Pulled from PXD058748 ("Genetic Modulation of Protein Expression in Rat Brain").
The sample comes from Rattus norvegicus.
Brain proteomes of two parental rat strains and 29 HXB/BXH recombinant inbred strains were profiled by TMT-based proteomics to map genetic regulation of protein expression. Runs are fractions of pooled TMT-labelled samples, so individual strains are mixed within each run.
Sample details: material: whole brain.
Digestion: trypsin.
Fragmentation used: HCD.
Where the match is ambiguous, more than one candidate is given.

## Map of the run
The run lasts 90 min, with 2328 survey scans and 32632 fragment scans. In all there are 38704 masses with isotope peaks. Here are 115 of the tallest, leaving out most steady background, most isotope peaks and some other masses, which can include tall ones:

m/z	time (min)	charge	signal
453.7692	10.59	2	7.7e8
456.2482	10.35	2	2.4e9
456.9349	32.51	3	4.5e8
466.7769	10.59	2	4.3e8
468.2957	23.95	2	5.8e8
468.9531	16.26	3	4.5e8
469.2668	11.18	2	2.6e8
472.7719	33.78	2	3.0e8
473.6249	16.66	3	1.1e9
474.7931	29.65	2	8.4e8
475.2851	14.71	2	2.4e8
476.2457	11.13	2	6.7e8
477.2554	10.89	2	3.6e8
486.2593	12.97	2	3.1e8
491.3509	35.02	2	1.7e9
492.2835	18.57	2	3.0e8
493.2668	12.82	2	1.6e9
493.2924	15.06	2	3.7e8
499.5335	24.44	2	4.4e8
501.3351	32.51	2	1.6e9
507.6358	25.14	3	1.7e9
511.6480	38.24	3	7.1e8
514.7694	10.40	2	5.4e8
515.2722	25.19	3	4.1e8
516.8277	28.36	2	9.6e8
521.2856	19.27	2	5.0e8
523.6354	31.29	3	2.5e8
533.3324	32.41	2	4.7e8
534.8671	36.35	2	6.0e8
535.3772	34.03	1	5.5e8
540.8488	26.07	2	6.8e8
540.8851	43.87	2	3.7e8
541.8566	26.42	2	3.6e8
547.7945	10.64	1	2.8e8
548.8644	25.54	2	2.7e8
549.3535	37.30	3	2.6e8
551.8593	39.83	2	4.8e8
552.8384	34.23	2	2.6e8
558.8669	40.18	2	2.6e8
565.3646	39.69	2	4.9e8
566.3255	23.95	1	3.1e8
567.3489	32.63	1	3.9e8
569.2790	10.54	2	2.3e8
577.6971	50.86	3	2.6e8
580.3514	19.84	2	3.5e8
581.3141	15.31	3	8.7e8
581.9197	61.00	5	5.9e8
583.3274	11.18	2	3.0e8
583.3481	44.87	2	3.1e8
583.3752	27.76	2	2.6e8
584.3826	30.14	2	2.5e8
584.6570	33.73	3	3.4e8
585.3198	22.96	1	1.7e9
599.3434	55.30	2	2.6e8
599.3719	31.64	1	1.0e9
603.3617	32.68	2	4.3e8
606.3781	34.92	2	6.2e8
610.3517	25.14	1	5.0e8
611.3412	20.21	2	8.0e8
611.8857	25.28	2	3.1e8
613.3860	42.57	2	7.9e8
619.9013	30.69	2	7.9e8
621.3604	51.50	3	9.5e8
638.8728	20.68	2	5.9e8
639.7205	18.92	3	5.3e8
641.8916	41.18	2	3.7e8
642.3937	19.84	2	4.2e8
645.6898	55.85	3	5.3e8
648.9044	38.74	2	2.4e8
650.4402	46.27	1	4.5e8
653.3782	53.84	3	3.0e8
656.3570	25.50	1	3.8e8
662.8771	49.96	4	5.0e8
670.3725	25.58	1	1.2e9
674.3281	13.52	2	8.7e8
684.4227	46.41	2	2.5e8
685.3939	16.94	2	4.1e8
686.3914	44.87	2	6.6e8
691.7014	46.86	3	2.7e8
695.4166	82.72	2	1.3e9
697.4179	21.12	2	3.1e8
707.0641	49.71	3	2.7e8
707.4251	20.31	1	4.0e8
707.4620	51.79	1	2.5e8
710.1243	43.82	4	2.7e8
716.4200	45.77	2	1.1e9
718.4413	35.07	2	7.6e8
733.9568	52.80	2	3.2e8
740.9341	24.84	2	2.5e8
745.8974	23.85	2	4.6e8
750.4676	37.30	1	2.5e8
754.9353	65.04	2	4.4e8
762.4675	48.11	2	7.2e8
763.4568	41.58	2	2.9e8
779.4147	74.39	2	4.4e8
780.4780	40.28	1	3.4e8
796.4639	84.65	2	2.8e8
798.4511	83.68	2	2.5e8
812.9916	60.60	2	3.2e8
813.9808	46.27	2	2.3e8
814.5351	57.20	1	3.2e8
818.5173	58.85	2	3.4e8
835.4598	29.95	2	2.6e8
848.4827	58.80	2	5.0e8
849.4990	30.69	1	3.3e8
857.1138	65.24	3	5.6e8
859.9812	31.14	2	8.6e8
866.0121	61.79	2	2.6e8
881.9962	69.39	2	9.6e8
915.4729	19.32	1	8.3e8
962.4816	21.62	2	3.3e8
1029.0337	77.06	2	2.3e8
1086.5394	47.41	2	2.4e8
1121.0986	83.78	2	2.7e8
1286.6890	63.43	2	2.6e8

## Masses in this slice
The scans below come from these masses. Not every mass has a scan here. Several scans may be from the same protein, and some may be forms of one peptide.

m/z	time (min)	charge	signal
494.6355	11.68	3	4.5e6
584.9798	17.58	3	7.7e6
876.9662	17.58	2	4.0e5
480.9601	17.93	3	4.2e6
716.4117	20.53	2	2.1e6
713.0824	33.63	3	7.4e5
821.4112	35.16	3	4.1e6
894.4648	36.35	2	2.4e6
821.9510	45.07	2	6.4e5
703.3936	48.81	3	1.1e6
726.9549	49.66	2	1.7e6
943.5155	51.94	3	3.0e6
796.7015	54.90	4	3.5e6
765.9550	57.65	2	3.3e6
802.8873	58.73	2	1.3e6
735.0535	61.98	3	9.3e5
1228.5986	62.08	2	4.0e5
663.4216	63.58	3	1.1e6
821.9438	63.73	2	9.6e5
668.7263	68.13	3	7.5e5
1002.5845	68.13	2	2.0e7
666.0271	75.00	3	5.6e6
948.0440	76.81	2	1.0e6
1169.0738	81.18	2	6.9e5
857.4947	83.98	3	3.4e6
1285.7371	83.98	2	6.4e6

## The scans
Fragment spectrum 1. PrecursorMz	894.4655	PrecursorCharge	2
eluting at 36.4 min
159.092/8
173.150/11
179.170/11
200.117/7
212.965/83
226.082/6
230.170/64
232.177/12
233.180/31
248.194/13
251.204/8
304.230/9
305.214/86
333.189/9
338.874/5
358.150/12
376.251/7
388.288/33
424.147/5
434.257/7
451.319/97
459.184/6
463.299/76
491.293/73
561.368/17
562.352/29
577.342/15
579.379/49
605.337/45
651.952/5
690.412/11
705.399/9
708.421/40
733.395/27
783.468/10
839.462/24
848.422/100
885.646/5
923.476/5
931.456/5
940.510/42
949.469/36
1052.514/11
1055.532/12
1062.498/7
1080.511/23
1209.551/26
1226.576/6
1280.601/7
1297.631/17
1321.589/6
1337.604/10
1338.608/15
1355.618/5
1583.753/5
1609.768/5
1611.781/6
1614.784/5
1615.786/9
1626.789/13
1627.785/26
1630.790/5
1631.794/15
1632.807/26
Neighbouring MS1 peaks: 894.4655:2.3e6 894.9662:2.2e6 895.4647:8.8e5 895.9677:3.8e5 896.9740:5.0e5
Best match: (+304.21)-WNQDTMEQK(+304.21)
Conf.: 99%
Source protein: Splicing factor 1 (Sf1, F1LM37)
What each peak is: 159.09 = imm W, 305.21 = whole tag, 451.32 = y1, 459.18 = int. NQDT, 463.30 = a1, 491.29 = b1, 561.37 = y2-H2O, 562.35 = y2-NH3, 577.34 = a2, 579.38 = y2, 605.34 = b2, 690.41 = y3-H2O, 705.40 = a3, 708.42 = y3, 733.40 = b3, 839.46 = y4, 848.42 = b4, 923.48 = y5-NH3, 931.46 = b5-H2O, 940.51 = y5, 949.47 = b5, 1052.51 = a6, 1055.53 = y6, 1062.50 = b6-H2O, 1080.51 = b6, 1209.55 = b7, 1280.60 = y8-NH3, 1297.63 = y8, 1337.60 = b8, 1338.61 = b8 13C

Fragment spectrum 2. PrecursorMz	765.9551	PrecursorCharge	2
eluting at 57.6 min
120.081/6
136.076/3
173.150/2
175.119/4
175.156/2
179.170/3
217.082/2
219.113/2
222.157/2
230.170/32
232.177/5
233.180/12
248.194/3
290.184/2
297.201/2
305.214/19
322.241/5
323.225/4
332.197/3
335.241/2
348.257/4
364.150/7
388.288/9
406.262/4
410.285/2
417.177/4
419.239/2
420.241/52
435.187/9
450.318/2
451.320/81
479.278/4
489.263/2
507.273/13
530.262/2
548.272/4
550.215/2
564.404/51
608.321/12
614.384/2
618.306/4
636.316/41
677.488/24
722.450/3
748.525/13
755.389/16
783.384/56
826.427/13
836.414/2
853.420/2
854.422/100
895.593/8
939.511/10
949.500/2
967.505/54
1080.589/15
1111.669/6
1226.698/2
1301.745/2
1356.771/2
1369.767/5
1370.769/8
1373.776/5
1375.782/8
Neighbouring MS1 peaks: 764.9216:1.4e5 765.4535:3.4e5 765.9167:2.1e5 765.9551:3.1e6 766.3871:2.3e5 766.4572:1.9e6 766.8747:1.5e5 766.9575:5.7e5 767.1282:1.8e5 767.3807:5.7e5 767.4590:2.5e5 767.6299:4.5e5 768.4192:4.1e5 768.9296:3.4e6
Best match: (+304.21)-DSEFAIIK(+304.21)
Conf.: 99%
Source protein: RB1-inducible coiled-coil protein 1 (Rb1cc1, D3ZHK4)
What each peak is: 120.08 = imm F, 217.08 = int. SE, 219.11 = int. FA, 305.21 = whole tag, 332.20 = int. FAI, 364.15 = int. SEF, 420.24 = b1, 435.19 = int. SEFA, 451.32 = y1, 479.28 = a2, 489.26 = b2-H2O, 507.27 = b2, 564.40 = y2, 608.32 = a3, 618.31 = b3-H2O, 636.32 = b3, 677.49 = y3, 748.53 = y4, 755.39 = a4, 783.38 = b4, 826.43 = a5, 836.41 = b5-H2O, 854.42 = b5, 895.59 = y5, 939.51 = a6, 949.50 = b6-H2O, 967.51 = b6, 1080.59 = b7, 1111.67 = y7

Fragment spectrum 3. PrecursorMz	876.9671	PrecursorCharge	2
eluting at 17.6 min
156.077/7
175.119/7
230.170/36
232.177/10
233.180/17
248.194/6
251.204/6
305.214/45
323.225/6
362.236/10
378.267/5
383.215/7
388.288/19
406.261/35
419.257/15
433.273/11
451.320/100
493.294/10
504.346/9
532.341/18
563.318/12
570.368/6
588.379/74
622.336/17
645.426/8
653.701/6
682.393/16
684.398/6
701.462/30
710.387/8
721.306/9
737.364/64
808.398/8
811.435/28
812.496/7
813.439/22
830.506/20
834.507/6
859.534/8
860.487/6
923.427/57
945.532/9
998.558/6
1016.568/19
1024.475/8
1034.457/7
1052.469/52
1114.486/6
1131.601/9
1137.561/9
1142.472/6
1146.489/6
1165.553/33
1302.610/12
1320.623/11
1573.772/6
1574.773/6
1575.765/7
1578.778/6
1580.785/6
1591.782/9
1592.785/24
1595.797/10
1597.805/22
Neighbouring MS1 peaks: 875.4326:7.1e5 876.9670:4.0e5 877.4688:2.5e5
Best match: (+304.21)-TSEDADELHK(+304.21)
Conf.: 99%
Source protein: Nuclear pore complex protein Nup50 (Nup50, O08587)
What each peak is: 305.21 = whole tag, 378.27 = a1, 406.26 = b1, 451.32 = y1, 493.29 = b2, 570.37 = y2-H2O, 588.38 = y2, 622.34 = b3, 701.46 = y3, 737.36 = b4, 808.40 = b5, 812.50 = y4-H2O, 830.51 = y4, 923.43 = b6, 945.53 = y5, 998.56 = y6-H2O, 1016.57 = y6, 1024.48 = a7, 1034.46 = b7-H2O, 1052.47 = b7, 1131.60 = y7, 1137.56 = a8, 1165.55 = b8, 1302.61 = b9

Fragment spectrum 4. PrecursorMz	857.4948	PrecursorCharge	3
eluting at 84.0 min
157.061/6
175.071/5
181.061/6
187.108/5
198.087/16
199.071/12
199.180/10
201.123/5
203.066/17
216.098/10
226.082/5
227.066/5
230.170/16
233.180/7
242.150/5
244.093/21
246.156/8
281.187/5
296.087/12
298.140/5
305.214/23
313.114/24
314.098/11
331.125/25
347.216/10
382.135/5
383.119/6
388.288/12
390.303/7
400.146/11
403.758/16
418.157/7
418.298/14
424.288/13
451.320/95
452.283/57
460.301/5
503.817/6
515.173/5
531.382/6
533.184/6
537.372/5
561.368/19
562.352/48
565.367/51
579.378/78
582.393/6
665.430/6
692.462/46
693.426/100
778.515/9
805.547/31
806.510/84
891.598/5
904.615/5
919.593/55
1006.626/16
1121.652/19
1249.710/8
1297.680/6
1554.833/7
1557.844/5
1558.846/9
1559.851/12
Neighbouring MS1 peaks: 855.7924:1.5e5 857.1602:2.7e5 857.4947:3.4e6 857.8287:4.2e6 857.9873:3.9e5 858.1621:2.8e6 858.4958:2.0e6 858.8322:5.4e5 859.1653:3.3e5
Best match: (+304.21)-FIQLLSDQSDQSVLIQK(+304.21)
Conf.: 99%
Source protein: Importin 7 (Predicted), isoform CRA_c (Ipo7, A6I801)
What each peak is: 175.07 = int. SD-CO, 187.11 = int. SV, 198.09 = int. QS-H2O, 201.12 = int. LS, 203.07 = int. SD, 216.10 = int. QS, 242.15 = int. IQ, 244.09 = int. DQ, 305.21 = whole tag, 313.11 = int. SDQ-H2O, 331.13 = int. SDQ, 418.16 = int. SDQS, 424.29 = a1, 451.32 = y1, 452.28 = b1, 537.37 = a2, 561.37 = y2-H2O, 562.35 = y2-NH3, 565.37 = b2, 579.38 = y2, 665.43 = a3, 692.46 = y3, 693.43 = b3, 778.52 = a4, 805.55 = y4, 806.51 = b4, 891.60 = a5, 904.62 = y5, 919.59 = b5, 1006.63 = b6, 1121.65 = b7, 1249.71 = b8

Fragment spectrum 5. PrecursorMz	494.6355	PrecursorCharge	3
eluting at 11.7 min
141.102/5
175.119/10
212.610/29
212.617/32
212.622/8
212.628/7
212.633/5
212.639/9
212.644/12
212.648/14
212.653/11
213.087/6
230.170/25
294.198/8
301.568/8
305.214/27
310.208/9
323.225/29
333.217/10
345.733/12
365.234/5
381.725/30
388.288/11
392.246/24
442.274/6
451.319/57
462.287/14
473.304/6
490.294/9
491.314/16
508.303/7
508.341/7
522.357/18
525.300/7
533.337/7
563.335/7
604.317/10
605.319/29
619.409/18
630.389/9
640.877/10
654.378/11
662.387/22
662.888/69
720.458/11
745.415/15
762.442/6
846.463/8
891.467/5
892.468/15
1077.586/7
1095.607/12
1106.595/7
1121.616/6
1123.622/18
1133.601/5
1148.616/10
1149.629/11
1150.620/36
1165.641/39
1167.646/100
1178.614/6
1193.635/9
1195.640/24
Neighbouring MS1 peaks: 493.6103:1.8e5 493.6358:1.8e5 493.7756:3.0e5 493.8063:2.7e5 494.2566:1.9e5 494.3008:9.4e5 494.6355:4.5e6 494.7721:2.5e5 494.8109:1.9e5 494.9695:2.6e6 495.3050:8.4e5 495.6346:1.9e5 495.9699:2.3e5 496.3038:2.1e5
Best match: (+304.21)-SVRDTPAK(+304.21)
Conf.: 99%
Source protein: Nucleophosmin (Npm1, P13084)
What each peak is: 305.21 = whole tag, 310.21 = y3++, 381.73 = b4++, 392.25 = b1, 451.32 = y1, 473.30 = b2-H2O, 491.31 = b2, 522.36 = y2, 619.41 = y3, 630.39 = b3-NH3, 720.46 = y4, 745.42 = b4-NH3, 762.44 = b4, 846.46 = b5-NH3

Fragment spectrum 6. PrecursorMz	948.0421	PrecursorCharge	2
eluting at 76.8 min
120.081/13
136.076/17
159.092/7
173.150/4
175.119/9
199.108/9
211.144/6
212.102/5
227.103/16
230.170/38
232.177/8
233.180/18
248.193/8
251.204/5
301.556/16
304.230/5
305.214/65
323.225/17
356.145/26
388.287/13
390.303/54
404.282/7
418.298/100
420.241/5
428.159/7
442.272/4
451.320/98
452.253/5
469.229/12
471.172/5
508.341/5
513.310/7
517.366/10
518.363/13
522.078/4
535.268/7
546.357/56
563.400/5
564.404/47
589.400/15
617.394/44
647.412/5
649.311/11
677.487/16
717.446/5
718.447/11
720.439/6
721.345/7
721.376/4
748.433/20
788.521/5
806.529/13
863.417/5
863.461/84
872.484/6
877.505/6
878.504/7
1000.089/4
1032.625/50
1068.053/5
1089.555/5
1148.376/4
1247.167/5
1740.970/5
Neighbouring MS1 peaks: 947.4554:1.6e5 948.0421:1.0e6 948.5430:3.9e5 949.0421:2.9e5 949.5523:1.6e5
Best match: (+304.21)-LQAMDPEEILK(+304.21)
Conf.: 99%
Source protein: RNA polymerase II-associated protein 1 (Rpap1, Q3T1I9)
What each peak is: 199.11 = int. PE-CO, 227.10 = int. PE, 305.21 = whole tag, 356.15 = int. PEE, 390.30 = a1, 418.30 = b1, 451.32 = y1, 469.23 = int. PEEI, 471.17 = int. DPEE, 518.36 = a2, 546.36 = b2, 564.40 = y2, 589.40 = a3, 617.39 = b3, 677.49 = y3, 720.44 = a4, 748.43 = b4, 788.52 = y4-H2O, 806.53 = y4, 863.46 = b5, 1032.63 = y6, 1089.56 = b7

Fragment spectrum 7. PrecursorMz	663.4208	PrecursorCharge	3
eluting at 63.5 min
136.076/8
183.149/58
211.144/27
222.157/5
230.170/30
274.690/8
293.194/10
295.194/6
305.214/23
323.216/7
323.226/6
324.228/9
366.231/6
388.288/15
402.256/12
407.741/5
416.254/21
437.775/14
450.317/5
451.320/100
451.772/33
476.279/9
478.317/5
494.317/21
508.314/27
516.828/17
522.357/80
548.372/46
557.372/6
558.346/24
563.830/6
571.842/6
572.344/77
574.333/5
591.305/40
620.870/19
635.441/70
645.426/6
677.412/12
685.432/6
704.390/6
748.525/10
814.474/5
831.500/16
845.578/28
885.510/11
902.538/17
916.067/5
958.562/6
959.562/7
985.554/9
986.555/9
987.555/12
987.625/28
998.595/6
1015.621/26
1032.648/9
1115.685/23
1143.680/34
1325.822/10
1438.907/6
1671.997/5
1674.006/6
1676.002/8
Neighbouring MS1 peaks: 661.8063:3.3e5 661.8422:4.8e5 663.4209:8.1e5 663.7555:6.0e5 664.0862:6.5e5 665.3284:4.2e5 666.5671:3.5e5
Best match: (+304.21)-RLQEALQPILAK(+304.21)
Conf.: 99%
Source protein: Regulator of G-protein signaling 14 (Rgs14, O08773)
What each peak is: 183.15 = int. PI-CO, 211.14 = int. PI, 305.21 = whole tag, 324.23 = int. PIL, 407.74 = b4-NH3++, 416.25 = b4++, 451.32 = y1, 451.77 = b5++, 508.31 = b6++, 522.36 = y2, 557.37 = b2-NH3, 563.83 = b7-NH3++, 572.34 = b7++, 620.87 = b8++, 635.44 = y3, 677.41 = b9++, 685.43 = b3-NH3, 748.53 = y4, 814.47 = b4-NH3, 831.50 = b4, 845.58 = y5, 885.51 = b5-NH3, 902.54 = b5, 987.63 = a6, 998.60 = b6-NH3, 1015.62 = b6, 1115.69 = a7, 1143.68 = b7

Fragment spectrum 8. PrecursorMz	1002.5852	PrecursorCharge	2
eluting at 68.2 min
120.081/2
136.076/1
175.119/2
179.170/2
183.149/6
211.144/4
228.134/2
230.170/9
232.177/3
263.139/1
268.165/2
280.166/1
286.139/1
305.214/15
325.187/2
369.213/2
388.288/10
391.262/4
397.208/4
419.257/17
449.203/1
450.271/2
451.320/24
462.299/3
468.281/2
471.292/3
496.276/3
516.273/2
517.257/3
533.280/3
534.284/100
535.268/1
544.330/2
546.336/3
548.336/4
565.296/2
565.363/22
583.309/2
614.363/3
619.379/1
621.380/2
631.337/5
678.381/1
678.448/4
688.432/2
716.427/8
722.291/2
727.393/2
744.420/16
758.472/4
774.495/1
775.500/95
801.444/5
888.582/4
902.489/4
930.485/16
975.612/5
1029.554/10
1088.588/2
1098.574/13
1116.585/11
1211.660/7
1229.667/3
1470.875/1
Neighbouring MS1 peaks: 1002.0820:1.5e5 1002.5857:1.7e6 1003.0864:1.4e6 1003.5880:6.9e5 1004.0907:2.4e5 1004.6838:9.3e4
Best match: (+304.21)-NDPIGEVSIPLNK(+304.21)
Conf.: 99%
Source protein: Isoform 2 of Synaptotagmin-7 (Syt7, Q62747-2) (or a close relative)
What each peak is: 183.15 = int. PI-CO, 211.14 = int. PI, 228.13 = int. LN, 268.17 = int. PIG, 286.14 = int. GEV, 305.21 = whole tag, 325.19 = int. PLN, 391.26 = a1, 397.21 = int. PIGE, 419.26 = b1, 451.32 = y1, 496.28 = int. PIGEV, 516.27 = b2-H2O, 517.26 = b2-NH3, 534.28 = b2, 548.34 = y2-NH3, 565.36 = y2, 583.31 = int. PIGEVS, 631.34 = b3, 678.45 = y3, 716.43 = a4, 727.39 = b4-NH3, 744.42 = b4, 758.47 = y4-NH3, 775.50 = y4, 801.44 = b5, 888.58 = y5, 902.49 = a6, 930.49 = b6, 975.61 = y6, 1029.55 = b7, 1088.59 = a8, 1098.57 = b8-H2O, 1116.59 = b8, 1211.66 = b9-H2O, 1229.67 = b9, 1470.88 = y11

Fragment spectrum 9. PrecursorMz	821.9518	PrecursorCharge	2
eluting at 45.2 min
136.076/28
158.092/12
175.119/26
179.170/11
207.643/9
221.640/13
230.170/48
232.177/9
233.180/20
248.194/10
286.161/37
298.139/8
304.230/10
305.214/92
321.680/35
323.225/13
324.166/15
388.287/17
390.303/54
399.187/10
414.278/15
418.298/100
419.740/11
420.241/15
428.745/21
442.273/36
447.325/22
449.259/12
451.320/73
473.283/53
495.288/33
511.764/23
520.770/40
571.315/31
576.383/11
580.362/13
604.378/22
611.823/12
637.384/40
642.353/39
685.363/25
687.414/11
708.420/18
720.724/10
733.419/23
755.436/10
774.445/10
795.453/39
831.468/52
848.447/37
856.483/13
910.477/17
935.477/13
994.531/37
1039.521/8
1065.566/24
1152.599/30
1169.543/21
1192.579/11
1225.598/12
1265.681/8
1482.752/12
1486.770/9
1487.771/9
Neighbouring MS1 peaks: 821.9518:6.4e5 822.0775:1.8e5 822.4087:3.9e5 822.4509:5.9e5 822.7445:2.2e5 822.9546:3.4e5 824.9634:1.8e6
Best match: (+304.21)-LWEDSAGEK(+304.21)
Conf.: 99%
Source protein: Protein polybromo-1 (rCG_42310, A6KG07)
What each peak is: 305.21 = whole tag, 390.30 = a1, 418.30 = b1, 451.32 = y1, 576.38 = a2, 580.36 = y2, 604.38 = b2, 637.38 = y3, 708.42 = y4, 733.42 = b3, 795.45 = y5, 848.45 = b4, 910.48 = y6, 935.48 = b5, 1039.52 = y7, 1192.58 = b8, 1225.60 = y8

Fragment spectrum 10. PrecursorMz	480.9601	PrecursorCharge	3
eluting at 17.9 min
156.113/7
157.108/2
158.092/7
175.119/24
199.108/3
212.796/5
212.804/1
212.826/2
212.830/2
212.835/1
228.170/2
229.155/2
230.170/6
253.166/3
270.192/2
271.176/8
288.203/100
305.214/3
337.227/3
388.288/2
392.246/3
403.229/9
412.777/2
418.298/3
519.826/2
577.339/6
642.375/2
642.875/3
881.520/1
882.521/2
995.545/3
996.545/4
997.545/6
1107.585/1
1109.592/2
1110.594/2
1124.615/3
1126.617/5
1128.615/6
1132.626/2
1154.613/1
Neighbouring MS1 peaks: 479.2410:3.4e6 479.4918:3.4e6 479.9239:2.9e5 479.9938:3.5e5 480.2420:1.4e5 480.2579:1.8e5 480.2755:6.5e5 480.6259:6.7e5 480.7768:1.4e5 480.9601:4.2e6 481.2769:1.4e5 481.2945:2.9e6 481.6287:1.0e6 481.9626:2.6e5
Best match: (+304.21)-SK(+304.21)VDDLR
Conf.: 80%
Source protein: 26S proteasome regulatory subunit 4 (Psmc1, P62193), if the peptide is right
What each peak is: 157.11 = y1-H2O, 158.09 = y1-NH3, 175.12 = y1, 270.19 = y2-H2O, 271.18 = y2-NH3, 288.20 = y2, 305.21 = whole tag, 392.25 = b1, 403.23 = y3, 412.78 = b2++, 519.83 = b4++, 577.34 = b5++

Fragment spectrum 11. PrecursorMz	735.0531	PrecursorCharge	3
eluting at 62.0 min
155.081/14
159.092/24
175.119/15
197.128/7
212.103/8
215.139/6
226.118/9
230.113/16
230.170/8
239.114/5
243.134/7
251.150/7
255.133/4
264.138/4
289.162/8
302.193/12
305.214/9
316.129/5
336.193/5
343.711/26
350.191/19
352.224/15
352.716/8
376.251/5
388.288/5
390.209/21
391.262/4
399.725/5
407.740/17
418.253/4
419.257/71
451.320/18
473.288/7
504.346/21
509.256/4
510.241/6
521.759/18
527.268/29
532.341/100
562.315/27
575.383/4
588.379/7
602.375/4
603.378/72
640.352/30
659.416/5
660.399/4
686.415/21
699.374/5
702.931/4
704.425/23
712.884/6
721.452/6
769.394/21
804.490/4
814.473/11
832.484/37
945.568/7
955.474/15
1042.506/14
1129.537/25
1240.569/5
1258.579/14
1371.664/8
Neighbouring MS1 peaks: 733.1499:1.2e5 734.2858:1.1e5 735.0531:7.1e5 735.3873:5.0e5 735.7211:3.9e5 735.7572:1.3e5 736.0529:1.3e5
Best match: (+304.21)-NIATQLESSWELHTNR
Conf.: 99%
Source protein: E3 ubiquitin-protein ligase (Hectd1, D3ZLS5)
What each peak is: 159.09 = imm W, 175.12 = y1, 212.10 = int. TQ-H2O, 215.14 = int. LE-CO, 230.11 = int. TQ, 239.11 = int. HT, 243.13 = int. LE, 251.15 = int. LH, 255.13 = y4-H2O++, 264.14 = y4++, 289.16 = y2, 305.21 = whole tag, 316.13 = int. WE, 390.21 = y3, 391.26 = a1, 419.26 = b1, 504.35 = a2, 509.26 = y4-H2O, 510.24 = y4-NH3, 521.76 = y8++, 527.27 = y4, 532.34 = b2, 575.38 = a3, 603.38 = b3, 640.35 = y5, 686.42 = b4-H2O, 704.43 = b4, 769.39 = y6, 804.49 = a5, 814.47 = b5-H2O, 832.48 = b5, 945.57 = b6, 955.47 = y7, 1042.51 = y8, 1129.54 = y9, 1240.57 = y10-H2O, 1258.58 = y10, 1371.66 = y11

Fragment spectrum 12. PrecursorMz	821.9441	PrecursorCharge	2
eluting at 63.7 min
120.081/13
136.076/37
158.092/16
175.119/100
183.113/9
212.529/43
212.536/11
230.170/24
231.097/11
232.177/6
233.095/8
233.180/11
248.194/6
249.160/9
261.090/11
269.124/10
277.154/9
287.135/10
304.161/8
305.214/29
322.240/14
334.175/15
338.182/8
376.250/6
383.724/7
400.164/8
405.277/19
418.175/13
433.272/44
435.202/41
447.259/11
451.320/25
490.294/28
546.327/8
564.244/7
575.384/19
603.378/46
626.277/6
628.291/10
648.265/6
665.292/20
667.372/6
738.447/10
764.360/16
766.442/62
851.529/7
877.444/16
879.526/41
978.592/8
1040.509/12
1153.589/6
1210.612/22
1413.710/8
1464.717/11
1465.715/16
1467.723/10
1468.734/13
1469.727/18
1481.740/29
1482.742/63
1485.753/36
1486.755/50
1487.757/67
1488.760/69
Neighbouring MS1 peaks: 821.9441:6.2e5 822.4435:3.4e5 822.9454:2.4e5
Best match: (+304.21)-QGLYLVTEMER
Conf.: 99%
Source protein: NBAS subunit of NRZ tethering complex (Nbas, F1M0U5)
What each peak is: 136.08 = imm Y, 158.09 = y1-NH3, 175.12 = y1, 231.10 = int. TE, 233.10 = int. EM-CO, 249.16 = int. LY-CO, 261.09 = int. EM, 277.15 = int. LY, 287.14 = y2-NH3, 304.16 = y2, 305.21 = whole tag, 334.18 = int. GLY, 405.28 = a1, 418.18 = y3-NH3, 433.27 = b1, 435.20 = y3, 447.26 = int. GLYL, 490.29 = b2, 564.24 = y4, 575.38 = a3, 603.38 = b3, 648.27 = y5-NH3, 665.29 = y5, 738.45 = a4, 764.36 = y6, 766.44 = b4, 851.53 = a5, 877.44 = y7, 879.53 = b5, 978.59 = b6, 1040.51 = y8, 1153.59 = y9, 1210.61 = y10

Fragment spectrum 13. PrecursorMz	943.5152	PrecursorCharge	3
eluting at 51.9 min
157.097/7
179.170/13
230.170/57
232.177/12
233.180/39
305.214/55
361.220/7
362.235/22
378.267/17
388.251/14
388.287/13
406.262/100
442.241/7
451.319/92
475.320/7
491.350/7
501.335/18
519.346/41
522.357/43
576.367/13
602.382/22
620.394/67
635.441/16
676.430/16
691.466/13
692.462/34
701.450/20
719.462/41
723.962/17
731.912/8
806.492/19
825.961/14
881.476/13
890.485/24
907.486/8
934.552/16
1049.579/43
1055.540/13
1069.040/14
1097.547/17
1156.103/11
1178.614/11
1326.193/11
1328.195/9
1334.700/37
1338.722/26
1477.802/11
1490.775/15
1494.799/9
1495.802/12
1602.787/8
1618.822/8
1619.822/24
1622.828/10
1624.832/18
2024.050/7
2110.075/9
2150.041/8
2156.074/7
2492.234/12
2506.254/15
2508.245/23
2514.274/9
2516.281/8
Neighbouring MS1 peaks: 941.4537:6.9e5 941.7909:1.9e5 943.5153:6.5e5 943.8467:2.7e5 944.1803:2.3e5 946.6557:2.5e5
Best match: (+304.21)-TITVSQDEGVRPSTTMEGLAK(+304.21)
Conf.: 99%
Source protein: 3-ketoacyl-CoA thiolase A, peroxisomal (Acaa1a, P21775) (or a close relative)
What each peak is: 157.10 = int. GV, 305.21 = whole tag, 378.27 = a1, 406.26 = b1, 442.24 = int. EGVR, 451.32 = y1, 491.35 = a2, 501.34 = b2-H2O, 519.35 = b2, 522.36 = y2, 602.38 = b3-H2O, 620.39 = b3, 635.44 = y3, 691.47 = a4, 692.46 = y4, 701.45 = b4-H2O, 719.46 = b4, 806.49 = b5, 825.96 = y13++, 881.48 = y14-H2O++, 890.49 = y14++, 934.55 = b6, 1049.58 = b7, 1055.54 = y17++, 1069.04 = b17++, 1097.55 = b18++, 1178.61 = b8, 1334.70 = b10, 1338.72 = y10, 1477.80 = y11-NH3, 2110.08 = y17

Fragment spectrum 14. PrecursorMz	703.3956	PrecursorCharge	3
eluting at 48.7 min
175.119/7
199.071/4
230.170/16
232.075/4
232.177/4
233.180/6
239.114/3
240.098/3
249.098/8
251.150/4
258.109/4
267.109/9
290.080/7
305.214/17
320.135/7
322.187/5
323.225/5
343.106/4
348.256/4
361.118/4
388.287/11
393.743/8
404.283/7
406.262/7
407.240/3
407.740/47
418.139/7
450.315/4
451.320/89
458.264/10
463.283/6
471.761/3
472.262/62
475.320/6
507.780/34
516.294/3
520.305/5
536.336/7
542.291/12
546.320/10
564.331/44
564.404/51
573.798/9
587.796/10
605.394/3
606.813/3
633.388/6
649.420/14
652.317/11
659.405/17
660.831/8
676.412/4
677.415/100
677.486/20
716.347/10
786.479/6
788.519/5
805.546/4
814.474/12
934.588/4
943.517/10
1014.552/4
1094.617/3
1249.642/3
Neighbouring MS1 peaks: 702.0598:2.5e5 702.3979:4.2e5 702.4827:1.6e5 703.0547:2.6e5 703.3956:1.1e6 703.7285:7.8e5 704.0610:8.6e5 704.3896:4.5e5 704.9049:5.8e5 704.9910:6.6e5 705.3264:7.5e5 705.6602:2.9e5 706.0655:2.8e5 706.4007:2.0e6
Best match: (+304.21)-TGTLHEAC(+57.02)EQLLK(+304.21)
Conf.: 99%
Source protein: Conserved oligomeric Golgi complex subunit 3 (Cog3, A0ABK0LEZ8)
What each peak is: 232.08 = int. AC(+57.02), 239.11 = int. HE-CO, 240.10 = int. EQ-H2O, 249.10 = int. HE-H2O, 251.15 = int. LH, 258.11 = int. EQ, 267.11 = int. HE, 290.08 = int. C(+57.02)E, 305.21 = whole tag, 343.11 = int. EAC(+57.02)-H2O, 361.12 = int. EAC(+57.02), 406.26 = b1, 407.74 = b5++, 418.14 = int. C(+57.02)EQ, 451.32 = y1, 463.28 = b2, 472.26 = b6++, 507.78 = b7++, 536.34 = a3, 546.32 = b3-H2O, 564.33 = b3, 564.40 = y2, 587.80 = b8++, 649.42 = a4, 652.32 = b9++, 659.41 = b4-H2O, 677.42 = b4, 677.49 = y3, 716.35 = b10++, 786.48 = a5, 788.52 = y4-NH3, 805.55 = y4, 814.47 = b5, 934.59 = y5, 943.52 = b6, 1014.55 = b7, 1094.62 = y6

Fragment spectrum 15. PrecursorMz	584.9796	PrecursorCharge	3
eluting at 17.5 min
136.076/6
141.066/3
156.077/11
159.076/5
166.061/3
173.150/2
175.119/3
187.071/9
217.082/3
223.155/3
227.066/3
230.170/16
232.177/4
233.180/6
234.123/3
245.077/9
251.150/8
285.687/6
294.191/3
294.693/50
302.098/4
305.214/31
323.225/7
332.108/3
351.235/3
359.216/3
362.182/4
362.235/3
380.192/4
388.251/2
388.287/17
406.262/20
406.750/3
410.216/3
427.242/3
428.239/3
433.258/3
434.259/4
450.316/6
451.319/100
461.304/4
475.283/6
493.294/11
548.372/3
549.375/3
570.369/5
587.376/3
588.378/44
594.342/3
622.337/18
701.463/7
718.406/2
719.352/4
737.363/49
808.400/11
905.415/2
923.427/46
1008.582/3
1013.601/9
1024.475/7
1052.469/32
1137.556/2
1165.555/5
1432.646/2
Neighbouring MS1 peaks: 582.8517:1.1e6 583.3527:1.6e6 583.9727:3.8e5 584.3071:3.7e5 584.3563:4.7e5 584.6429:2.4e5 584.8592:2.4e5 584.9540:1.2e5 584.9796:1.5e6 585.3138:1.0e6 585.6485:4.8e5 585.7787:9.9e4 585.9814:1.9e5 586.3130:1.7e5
Same neutral mass as scan 3, at another charge and at about the same time. Recurring here: that scan's b4, b5, b6, b7, b8, y1, y2 and y3.
Best match: (+304.21)-TSEDADELHK(+304.21)
Conf.: 99%
Source protein: Nuclear pore complex protein Nup50 (Nup50, O08587)
What each peak is: 159.08 = int. DA-CO, 187.07 = int. DA, 217.08 = int. SE, 223.16 = int. LH-CO, 227.07 = int. ED-H2O, 245.08 = int. ED, 251.15 = int. LH, 294.69 = y2++, 302.10 = int. DAD, 305.21 = whole tag, 332.11 = int. SED, 351.24 = y3++, 362.18 = int. ELH-H2O, 380.19 = int. ELH, 406.26 = b1, 406.75 = y4-H2O++, 451.32 = y1, 475.28 = b2-H2O, 493.29 = b2, 570.37 = y2-H2O, 588.38 = y2, 594.34 = a3, 622.34 = b3, 701.46 = y3, 719.35 = b4-H2O, 737.36 = b4, 808.40 = b5, 905.42 = b6-H2O, 923.43 = b6, 1024.48 = a7, 1052.47 = b7, 1137.56 = a8, 1165.56 = b8

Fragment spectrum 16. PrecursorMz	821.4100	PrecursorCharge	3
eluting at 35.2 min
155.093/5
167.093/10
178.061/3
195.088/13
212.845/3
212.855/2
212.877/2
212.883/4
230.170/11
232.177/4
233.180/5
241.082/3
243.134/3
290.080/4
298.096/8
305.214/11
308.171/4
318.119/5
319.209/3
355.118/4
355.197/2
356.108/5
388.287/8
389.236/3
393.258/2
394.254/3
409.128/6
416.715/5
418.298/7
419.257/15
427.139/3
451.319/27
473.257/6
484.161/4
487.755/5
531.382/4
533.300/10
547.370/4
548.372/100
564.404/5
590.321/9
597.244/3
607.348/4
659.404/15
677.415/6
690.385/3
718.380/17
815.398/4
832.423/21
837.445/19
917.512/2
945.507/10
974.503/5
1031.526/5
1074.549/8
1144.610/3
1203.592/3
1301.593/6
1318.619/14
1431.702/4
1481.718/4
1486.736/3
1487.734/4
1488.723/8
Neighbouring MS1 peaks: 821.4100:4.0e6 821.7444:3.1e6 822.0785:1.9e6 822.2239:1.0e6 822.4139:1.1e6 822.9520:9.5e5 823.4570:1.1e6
Best match: (+304.21)-NNGQNLEEDLGHC(+57.02)EPK(+304.21)
Conf.: 99%
Source protein: GrpE protein homolog 1, mitochondrial (Grpel1, P97576)
What each peak is: 167.09 = int. GH-CO, 195.09 = int. GH, 243.13 = int. LE, 290.08 = int. C(+57.02)E, 298.10 = int. HC(+57.02), 305.21 = whole tag, 308.17 = int. LGH, 355.12 = int. GHC(+57.02), 409.13 = int. HC(+57.02)E-H2O, 419.26 = b1, 427.14 = int. HC(+57.02)E, 451.32 = y1, 484.16 = int. GHC(+57.02)E, 487.76 = y5++, 533.30 = b2, 548.37 = y2, 590.32 = b3, 659.40 = y3-H2O, 677.42 = y3, 690.39 = a4, 718.38 = b4, 832.42 = b5, 837.45 = y4, 917.51 = a6, 945.51 = b6, 974.50 = y5, 1031.53 = y6, 1074.55 = b7, 1144.61 = y7, 1203.59 = b8, 1301.59 = b9-NH3, 1318.62 = b9, 1431.70 = b10, 1488.72 = b11

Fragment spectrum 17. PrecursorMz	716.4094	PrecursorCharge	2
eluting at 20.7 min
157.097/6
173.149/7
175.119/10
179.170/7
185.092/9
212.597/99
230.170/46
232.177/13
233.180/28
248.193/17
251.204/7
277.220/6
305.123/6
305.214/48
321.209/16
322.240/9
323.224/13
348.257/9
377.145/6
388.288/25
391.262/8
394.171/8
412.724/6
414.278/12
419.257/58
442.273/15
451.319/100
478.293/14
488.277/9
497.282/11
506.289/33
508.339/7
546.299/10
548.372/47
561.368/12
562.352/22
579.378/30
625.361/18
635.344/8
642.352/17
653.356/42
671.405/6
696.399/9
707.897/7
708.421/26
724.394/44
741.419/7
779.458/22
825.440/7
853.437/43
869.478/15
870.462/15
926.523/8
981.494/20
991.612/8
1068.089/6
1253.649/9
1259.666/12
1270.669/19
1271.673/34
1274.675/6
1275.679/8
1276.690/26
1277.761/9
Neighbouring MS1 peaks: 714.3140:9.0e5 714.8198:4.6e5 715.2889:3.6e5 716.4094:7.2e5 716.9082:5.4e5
Best match: (+304.21)-NSFAEQK(+304.21)
Conf.: 99%
Source protein: Calcium-independent phospholipase A2-gamma (Pnpla8, D3ZRC4)
What each peak is: 305.21 = whole tag, 391.26 = a1, 419.26 = b1, 451.32 = y1, 478.29 = a2, 488.28 = b2-H2O, 506.29 = b2, 561.37 = y2-H2O, 562.35 = y2-NH3, 579.38 = y2, 625.36 = a3, 635.34 = b3-H2O, 653.36 = b3, 696.40 = a4, 707.90 = prec-NH3++, 708.42 = y3, 724.39 = b4, 779.46 = y4, 825.44 = a5, 853.44 = b5, 926.52 = y5, 981.49 = b6

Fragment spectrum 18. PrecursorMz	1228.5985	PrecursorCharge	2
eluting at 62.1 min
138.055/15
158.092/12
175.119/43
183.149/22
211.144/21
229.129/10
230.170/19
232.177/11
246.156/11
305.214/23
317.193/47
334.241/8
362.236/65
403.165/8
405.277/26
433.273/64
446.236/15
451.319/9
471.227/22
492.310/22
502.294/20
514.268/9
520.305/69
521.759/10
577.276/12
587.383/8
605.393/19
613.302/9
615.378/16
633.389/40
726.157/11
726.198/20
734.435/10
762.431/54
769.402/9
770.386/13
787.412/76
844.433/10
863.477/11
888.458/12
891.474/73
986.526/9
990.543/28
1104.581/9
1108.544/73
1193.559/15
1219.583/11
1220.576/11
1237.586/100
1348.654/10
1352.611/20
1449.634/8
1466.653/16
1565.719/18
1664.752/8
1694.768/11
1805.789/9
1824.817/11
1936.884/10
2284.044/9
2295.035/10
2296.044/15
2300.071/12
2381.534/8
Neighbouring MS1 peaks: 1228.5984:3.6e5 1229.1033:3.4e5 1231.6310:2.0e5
Best match: (+304.21)-GASLEEVNDEGYTPLMEAAR
Conf.: 99%
Source protein: Ankyrin repeat domain-containing protein 17 (Ankrd17, A0A8I6AAR9)
What each peak is: 158.09 = y1-NH3, 175.12 = y1, 183.15 = int. PL-CO, 211.14 = int. PL, 229.13 = y2-NH3, 246.16 = y2, 305.21 = whole tag, 317.19 = y3, 334.24 = a1, 362.24 = b1, 403.17 = int. MEAA, 405.28 = a2, 433.27 = b2, 446.24 = y4, 471.23 = int. PLME, 492.31 = a3, 502.29 = b3-H2O, 520.31 = b3, 577.28 = y5, 605.39 = a4, 613.30 = int. PLMEAA, 615.38 = b4-H2O, 633.39 = b4, 734.44 = a5, 762.43 = b5, 769.40 = y7-H2O, 770.39 = y7-NH3, 787.41 = y7, 863.48 = a6, 888.46 = y8, 891.47 = b6, 990.54 = b7, 1104.58 = b8, 1108.54 = y10, 1237.59 = y11, 1348.65 = b10, 1352.61 = y12, 1449.63 = y13-NH3, 1466.65 = y13, 1565.72 = y14, 1694.77 = y15, 1805.79 = y16-H2O, 1936.88 = y17

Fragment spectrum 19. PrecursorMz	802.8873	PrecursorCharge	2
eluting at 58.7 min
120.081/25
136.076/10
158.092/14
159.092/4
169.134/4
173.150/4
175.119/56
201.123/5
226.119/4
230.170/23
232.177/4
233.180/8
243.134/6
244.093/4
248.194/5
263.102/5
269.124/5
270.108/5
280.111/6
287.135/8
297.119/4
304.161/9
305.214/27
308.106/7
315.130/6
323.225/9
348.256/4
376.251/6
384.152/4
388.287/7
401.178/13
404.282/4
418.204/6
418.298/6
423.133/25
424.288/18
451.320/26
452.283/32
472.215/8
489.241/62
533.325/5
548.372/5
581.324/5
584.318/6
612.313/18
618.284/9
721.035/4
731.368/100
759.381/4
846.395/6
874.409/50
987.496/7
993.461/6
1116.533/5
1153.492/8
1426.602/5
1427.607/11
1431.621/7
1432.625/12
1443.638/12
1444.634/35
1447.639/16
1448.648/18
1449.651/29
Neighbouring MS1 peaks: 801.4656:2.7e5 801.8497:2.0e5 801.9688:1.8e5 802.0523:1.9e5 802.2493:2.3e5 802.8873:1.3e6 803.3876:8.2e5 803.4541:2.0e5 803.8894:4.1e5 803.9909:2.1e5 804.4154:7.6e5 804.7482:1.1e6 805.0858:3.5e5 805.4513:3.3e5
Best match: (+304.21)-FC(+57.02)FDIEANER
Conf.: 99%
Source protein: Oligophrenin-1 (Ophn1, P0CAX5)
What each peak is: 120.08 = imm F, 158.09 = y1-NH3, 175.12 = y1, 243.13 = int. IE, 244.09 = int. NE, 263.10 = int. FD, 280.11 = int. C(+57.02)F-CO, 287.14 = y2-NH3, 297.12 = int. EAN-H2O, 304.16 = y2, 305.21 = whole tag, 308.11 = int. C(+57.02)F, 315.13 = int. EAN, 401.18 = y3-NH3, 418.20 = y3, 423.13 = int. C(+57.02)FD, 424.29 = a1, 452.28 = b1, 472.22 = y4-NH3, 489.24 = y4, 584.32 = a2, 612.31 = b2, 618.28 = y5, 731.37 = y6, 759.38 = b3, 846.40 = y7, 874.41 = b4, 987.50 = b5, 993.46 = y8, 1116.53 = b6, 1153.49 = y9

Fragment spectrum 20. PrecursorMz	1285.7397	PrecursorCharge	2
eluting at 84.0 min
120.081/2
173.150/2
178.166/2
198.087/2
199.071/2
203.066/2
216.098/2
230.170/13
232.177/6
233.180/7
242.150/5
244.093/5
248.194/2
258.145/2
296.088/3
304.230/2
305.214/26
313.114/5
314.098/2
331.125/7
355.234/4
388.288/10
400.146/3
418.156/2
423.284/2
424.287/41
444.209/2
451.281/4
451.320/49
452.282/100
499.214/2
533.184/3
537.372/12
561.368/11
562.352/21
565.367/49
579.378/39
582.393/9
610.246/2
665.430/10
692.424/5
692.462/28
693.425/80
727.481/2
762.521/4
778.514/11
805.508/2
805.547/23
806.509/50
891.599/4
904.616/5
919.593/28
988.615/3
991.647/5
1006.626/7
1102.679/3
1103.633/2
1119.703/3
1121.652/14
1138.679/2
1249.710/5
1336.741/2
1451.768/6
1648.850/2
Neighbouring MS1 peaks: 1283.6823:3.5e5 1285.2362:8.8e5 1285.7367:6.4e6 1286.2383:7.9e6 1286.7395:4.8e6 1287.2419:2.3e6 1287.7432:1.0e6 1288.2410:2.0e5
Same neutral mass as scan 4, in a different charge state and at about the same time. Recurring here: scan 4's b6, b7, b8, y1, y2, y3, y4 and y5.
Best match: (+304.21)-FIQLLSDQSDQSVLIQK(+304.21)
Conf.: 99%
Source protein: Importin 7 (Predicted), isoform CRA_c (Ipo7, A6I801)
What each peak is: 120.08 = imm F, 198.09 = int. QS-H2O, 203.07 = int. SD, 216.10 = int. QS, 242.15 = int. IQ, 244.09 = int. DQ, 305.21 = whole tag, 313.11 = int. SDQ-H2O, 331.13 = int. SDQ, 355.23 = int. IQL, 418.16 = int. SDQS, 424.29 = a1, 444.21 = int. LSDQ, 451.32 = y1, 452.28 = b1, 537.37 = a2, 561.37 = y2-H2O, 562.35 = y2-NH3, 565.37 = b2, 579.38 = y2, 665.43 = a3, 692.46 = y3, 693.43 = b3, 778.51 = a4, 805.55 = y4, 806.51 = b4, 891.60 = a5, 904.62 = y5, 919.59 = b5, 988.62 = b6-H2O, 991.65 = y6, 1006.63 = b6, 1102.68 = y7-NH3, 1103.63 = b7-H2O, 1119.70 = y7, 1121.65 = b7, 1249.71 = b8, 1336.74 = b9, 1451.77 = b10, 1648.85 = b12-H2O

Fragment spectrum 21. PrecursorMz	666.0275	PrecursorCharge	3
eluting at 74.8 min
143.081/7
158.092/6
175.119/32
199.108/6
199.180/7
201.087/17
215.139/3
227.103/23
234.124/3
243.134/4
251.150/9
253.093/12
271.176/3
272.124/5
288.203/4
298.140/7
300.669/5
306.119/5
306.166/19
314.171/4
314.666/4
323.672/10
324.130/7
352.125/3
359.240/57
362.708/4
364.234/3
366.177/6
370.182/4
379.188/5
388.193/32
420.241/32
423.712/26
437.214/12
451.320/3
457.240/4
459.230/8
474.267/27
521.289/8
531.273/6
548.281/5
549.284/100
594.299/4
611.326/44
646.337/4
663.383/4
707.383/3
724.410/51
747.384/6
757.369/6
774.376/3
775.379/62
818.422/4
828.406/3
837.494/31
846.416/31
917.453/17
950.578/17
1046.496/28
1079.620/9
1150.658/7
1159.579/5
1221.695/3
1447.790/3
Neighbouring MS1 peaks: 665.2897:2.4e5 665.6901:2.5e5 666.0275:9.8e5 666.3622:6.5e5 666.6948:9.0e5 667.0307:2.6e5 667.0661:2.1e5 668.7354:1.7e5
Best match: (+304.21)-DEPEAAELILHDALR
Conf.: 99%
Source protein: Tetratricopeptide repeat protein 19, mitochondrial (Ttc19, D4A6D7)
What each peak is: 143.08 = int. AA, 158.09 = y1-NH3, 175.12 = y1, 199.11 = int. EP-CO, 201.09 = int. EA, 215.14 = int. EL-CO, 227.10 = int. EP, 243.13 = int. EL, 251.15 = int. LH, 253.09 = int. HD, 271.18 = y2-NH3, 272.12 = int. EAA, 288.20 = y2, 298.14 = int. PEA, 306.17 = y5++, 314.17 = int. AEL, 324.13 = int. HDA, 359.24 = y3, 362.71 = y6++, 364.23 = int. ILH, 366.18 = int. LHD, 420.24 = b1, 437.21 = int. LHDA, 457.24 = y4-NH3, 474.27 = y4, 521.29 = a2, 531.27 = b2-H2O, 549.28 = b2, 594.30 = y5-NH3, 611.33 = y5, 646.34 = b3, 707.38 = y6-NH3, 724.41 = y6, 747.38 = a4, 757.37 = b4-H2O, 775.38 = b4, 818.42 = a5, 828.41 = b5-H2O, 837.49 = y7, 846.42 = b5, 917.45 = b6, 950.58 = y8, 1046.50 = b7, 1079.62 = y9, 1150.66 = y10, 1159.58 = b8, 1221.70 = y11, 1447.79 = y13

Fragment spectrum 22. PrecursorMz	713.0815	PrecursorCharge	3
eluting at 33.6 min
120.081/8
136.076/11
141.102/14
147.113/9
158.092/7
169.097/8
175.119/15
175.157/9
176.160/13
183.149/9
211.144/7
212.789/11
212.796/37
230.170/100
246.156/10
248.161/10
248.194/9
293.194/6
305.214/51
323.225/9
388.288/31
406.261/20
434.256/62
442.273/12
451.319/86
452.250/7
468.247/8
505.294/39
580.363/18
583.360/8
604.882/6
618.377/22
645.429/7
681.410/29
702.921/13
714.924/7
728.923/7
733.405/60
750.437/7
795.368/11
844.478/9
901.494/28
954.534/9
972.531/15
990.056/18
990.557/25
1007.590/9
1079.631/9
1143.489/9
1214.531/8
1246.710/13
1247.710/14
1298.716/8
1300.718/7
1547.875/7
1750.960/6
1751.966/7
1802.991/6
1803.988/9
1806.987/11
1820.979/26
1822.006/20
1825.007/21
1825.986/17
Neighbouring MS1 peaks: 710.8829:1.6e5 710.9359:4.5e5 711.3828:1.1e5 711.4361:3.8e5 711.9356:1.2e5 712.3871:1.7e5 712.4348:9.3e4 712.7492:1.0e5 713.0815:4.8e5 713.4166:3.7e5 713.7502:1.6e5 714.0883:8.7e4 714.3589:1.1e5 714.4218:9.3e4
Best match: (+304.21)-EAIDK(+304.21)AGYTEK(+304.21)
Conf.: 99%
Source protein: Gamma-enolase (Eno2, P07323)
What each peak is: 136.08 = imm Y, 305.21 = whole tag, 406.26 = a1, 434.26 = b1, 451.32 = y1, 505.29 = b2, 580.36 = y2, 583.36 = b5++, 618.38 = b3, 681.41 = y3, 702.92 = y7++, 728.92 = b8++, 733.41 = b4, 844.48 = y4, 901.49 = y5, 972.53 = y6

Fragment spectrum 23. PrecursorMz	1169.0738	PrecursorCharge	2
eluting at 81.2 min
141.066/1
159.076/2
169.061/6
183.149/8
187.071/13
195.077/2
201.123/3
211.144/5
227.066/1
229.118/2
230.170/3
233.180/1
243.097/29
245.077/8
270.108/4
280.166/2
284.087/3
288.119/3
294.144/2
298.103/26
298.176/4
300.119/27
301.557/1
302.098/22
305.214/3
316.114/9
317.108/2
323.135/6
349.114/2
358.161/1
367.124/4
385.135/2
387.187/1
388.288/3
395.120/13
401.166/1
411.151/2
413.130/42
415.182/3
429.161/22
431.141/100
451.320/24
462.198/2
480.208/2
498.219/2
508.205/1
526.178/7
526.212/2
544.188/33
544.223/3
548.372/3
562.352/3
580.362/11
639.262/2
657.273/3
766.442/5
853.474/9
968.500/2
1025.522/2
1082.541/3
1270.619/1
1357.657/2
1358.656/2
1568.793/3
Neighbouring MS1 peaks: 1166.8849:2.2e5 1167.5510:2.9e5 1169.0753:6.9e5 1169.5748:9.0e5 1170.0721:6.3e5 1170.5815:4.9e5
Best match: (+42.01)-AEGEDLLPLSTSGGDSWEK(+304.21)
Conf.: 99%
Source protein: TBC1 domain family member 23 (Tbc1d23, D4AAH9)
What each peak is: 243.10 = b2, 280.17 = int. PLS-H2O, 284.09 = int. GED-H2O, 298.10 = int. EGE-H2O, 298.18 = int. PLS, 300.12 = b3, 302.10 = int. GED, 305.21 = whole tag, 316.11 = int. EGE, 317.11 = int. SGGD, 358.16 = int. EDL, 401.17 = a4, 411.15 = b4-H2O, 415.18 = int. GEDL, 429.16 = b4, 431.14 = int. EGED, 451.32 = y1, 526.18 = b5-H2O, 544.19 = b5, 562.35 = y2-H2O, 580.36 = y2, 639.26 = b6-H2O, 657.27 = b6, 766.44 = y3, 853.47 = y4, 968.50 = y5, 1025.52 = y6, 1082.54 = y7, 1270.62 = y9, 1357.66 = y10, 1358.66 = y10 13C

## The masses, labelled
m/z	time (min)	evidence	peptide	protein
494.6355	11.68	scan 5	(+304.21)-SVRDTPAK(+304.21)	Npm1
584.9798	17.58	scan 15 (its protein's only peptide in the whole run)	(+304.21)-TSEDADELHK(+304.21)	Nup50 (rests on one peptide)
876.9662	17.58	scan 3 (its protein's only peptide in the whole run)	(+304.21)-TSEDADELHK(+304.21)	Nup50 (rests on one peptide)
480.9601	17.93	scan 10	(+304.21)-SK(+304.21)VDDLR (uncertain)	Psmc1, if the peptide is right
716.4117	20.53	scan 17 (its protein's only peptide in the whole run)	(+304.21)-NSFAEQK(+304.21)	Pnpla8 (rests on one peptide)
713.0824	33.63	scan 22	(+304.21)-EAIDK(+304.21)AGYTEK(+304.21)	Eno2
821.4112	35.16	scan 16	(+304.21)-NNGQNLEEDLGHC(+57.02)EPK(+304.21)	Grpel1
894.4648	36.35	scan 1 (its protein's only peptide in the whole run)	(+304.21)-WNQDTMEQK(+304.21)	Sf1 (rests on one peptide)
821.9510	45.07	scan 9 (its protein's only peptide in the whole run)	(+304.21)-LWEDSAGEK(+304.21)	Protein polybromo-1 (A6KG07) (rests on one peptide)
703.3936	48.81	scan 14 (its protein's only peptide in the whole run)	(+304.21)-TGTLHEAC(+57.02)EQLLK(+304.21)	Cog3 (rests on one peptide)
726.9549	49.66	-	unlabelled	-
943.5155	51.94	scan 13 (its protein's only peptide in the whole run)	(+304.21)-TITVSQDEGVRPSTTMEGLAK(+304.21)	Acaa1a (or a close relative) (rests on one peptide)
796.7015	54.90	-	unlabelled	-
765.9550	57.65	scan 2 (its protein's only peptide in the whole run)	(+304.21)-DSEFAIIK(+304.21)	Rb1cc1 (rests on one peptide)
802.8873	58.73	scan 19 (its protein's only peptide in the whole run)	(+304.21)-FC(+57.02)FDIEANER	Ophn1 (rests on one peptide)
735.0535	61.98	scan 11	(+304.21)-NIATQLESSWELHTNR	Hectd1
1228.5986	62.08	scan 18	(+304.21)-GASLEEVNDEGYTPLMEAAR	Ankrd17
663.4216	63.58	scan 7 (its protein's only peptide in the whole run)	(+304.21)-RLQEALQPILAK(+304.21)	Rgs14 (rests on one peptide)
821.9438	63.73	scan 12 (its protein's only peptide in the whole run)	(+304.21)-QGLYLVTEMER	Nbas (rests on one peptide)
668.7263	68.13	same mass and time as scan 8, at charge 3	(+304.21)-NDPIGEVSIPLNK(+304.21)	Syt7 (or a close relative)
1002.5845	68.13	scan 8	(+304.21)-NDPIGEVSIPLNK(+304.21)	Syt7 (or a close relative)
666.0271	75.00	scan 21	(+304.21)-DEPEAAELILHDALR	Ttc19
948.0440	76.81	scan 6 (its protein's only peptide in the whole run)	(+304.21)-LQAMDPEEILK(+304.21)	Rpap1 (rests on one peptide)
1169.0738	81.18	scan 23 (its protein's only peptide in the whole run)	(+42.01)-AEGEDLLPLSTSGGDSWEK(+304.21)	Tbc1d23 (rests on one peptide)
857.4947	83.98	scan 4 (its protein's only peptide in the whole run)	(+304.21)-FIQLLSDQSDQSVLIQK(+304.21)	Ipo7 (rests on one peptide)
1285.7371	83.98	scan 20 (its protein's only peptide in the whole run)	(+304.21)-FIQLLSDQSDQSVLIQK(+304.21)	Ipo7 (rests on one peptide)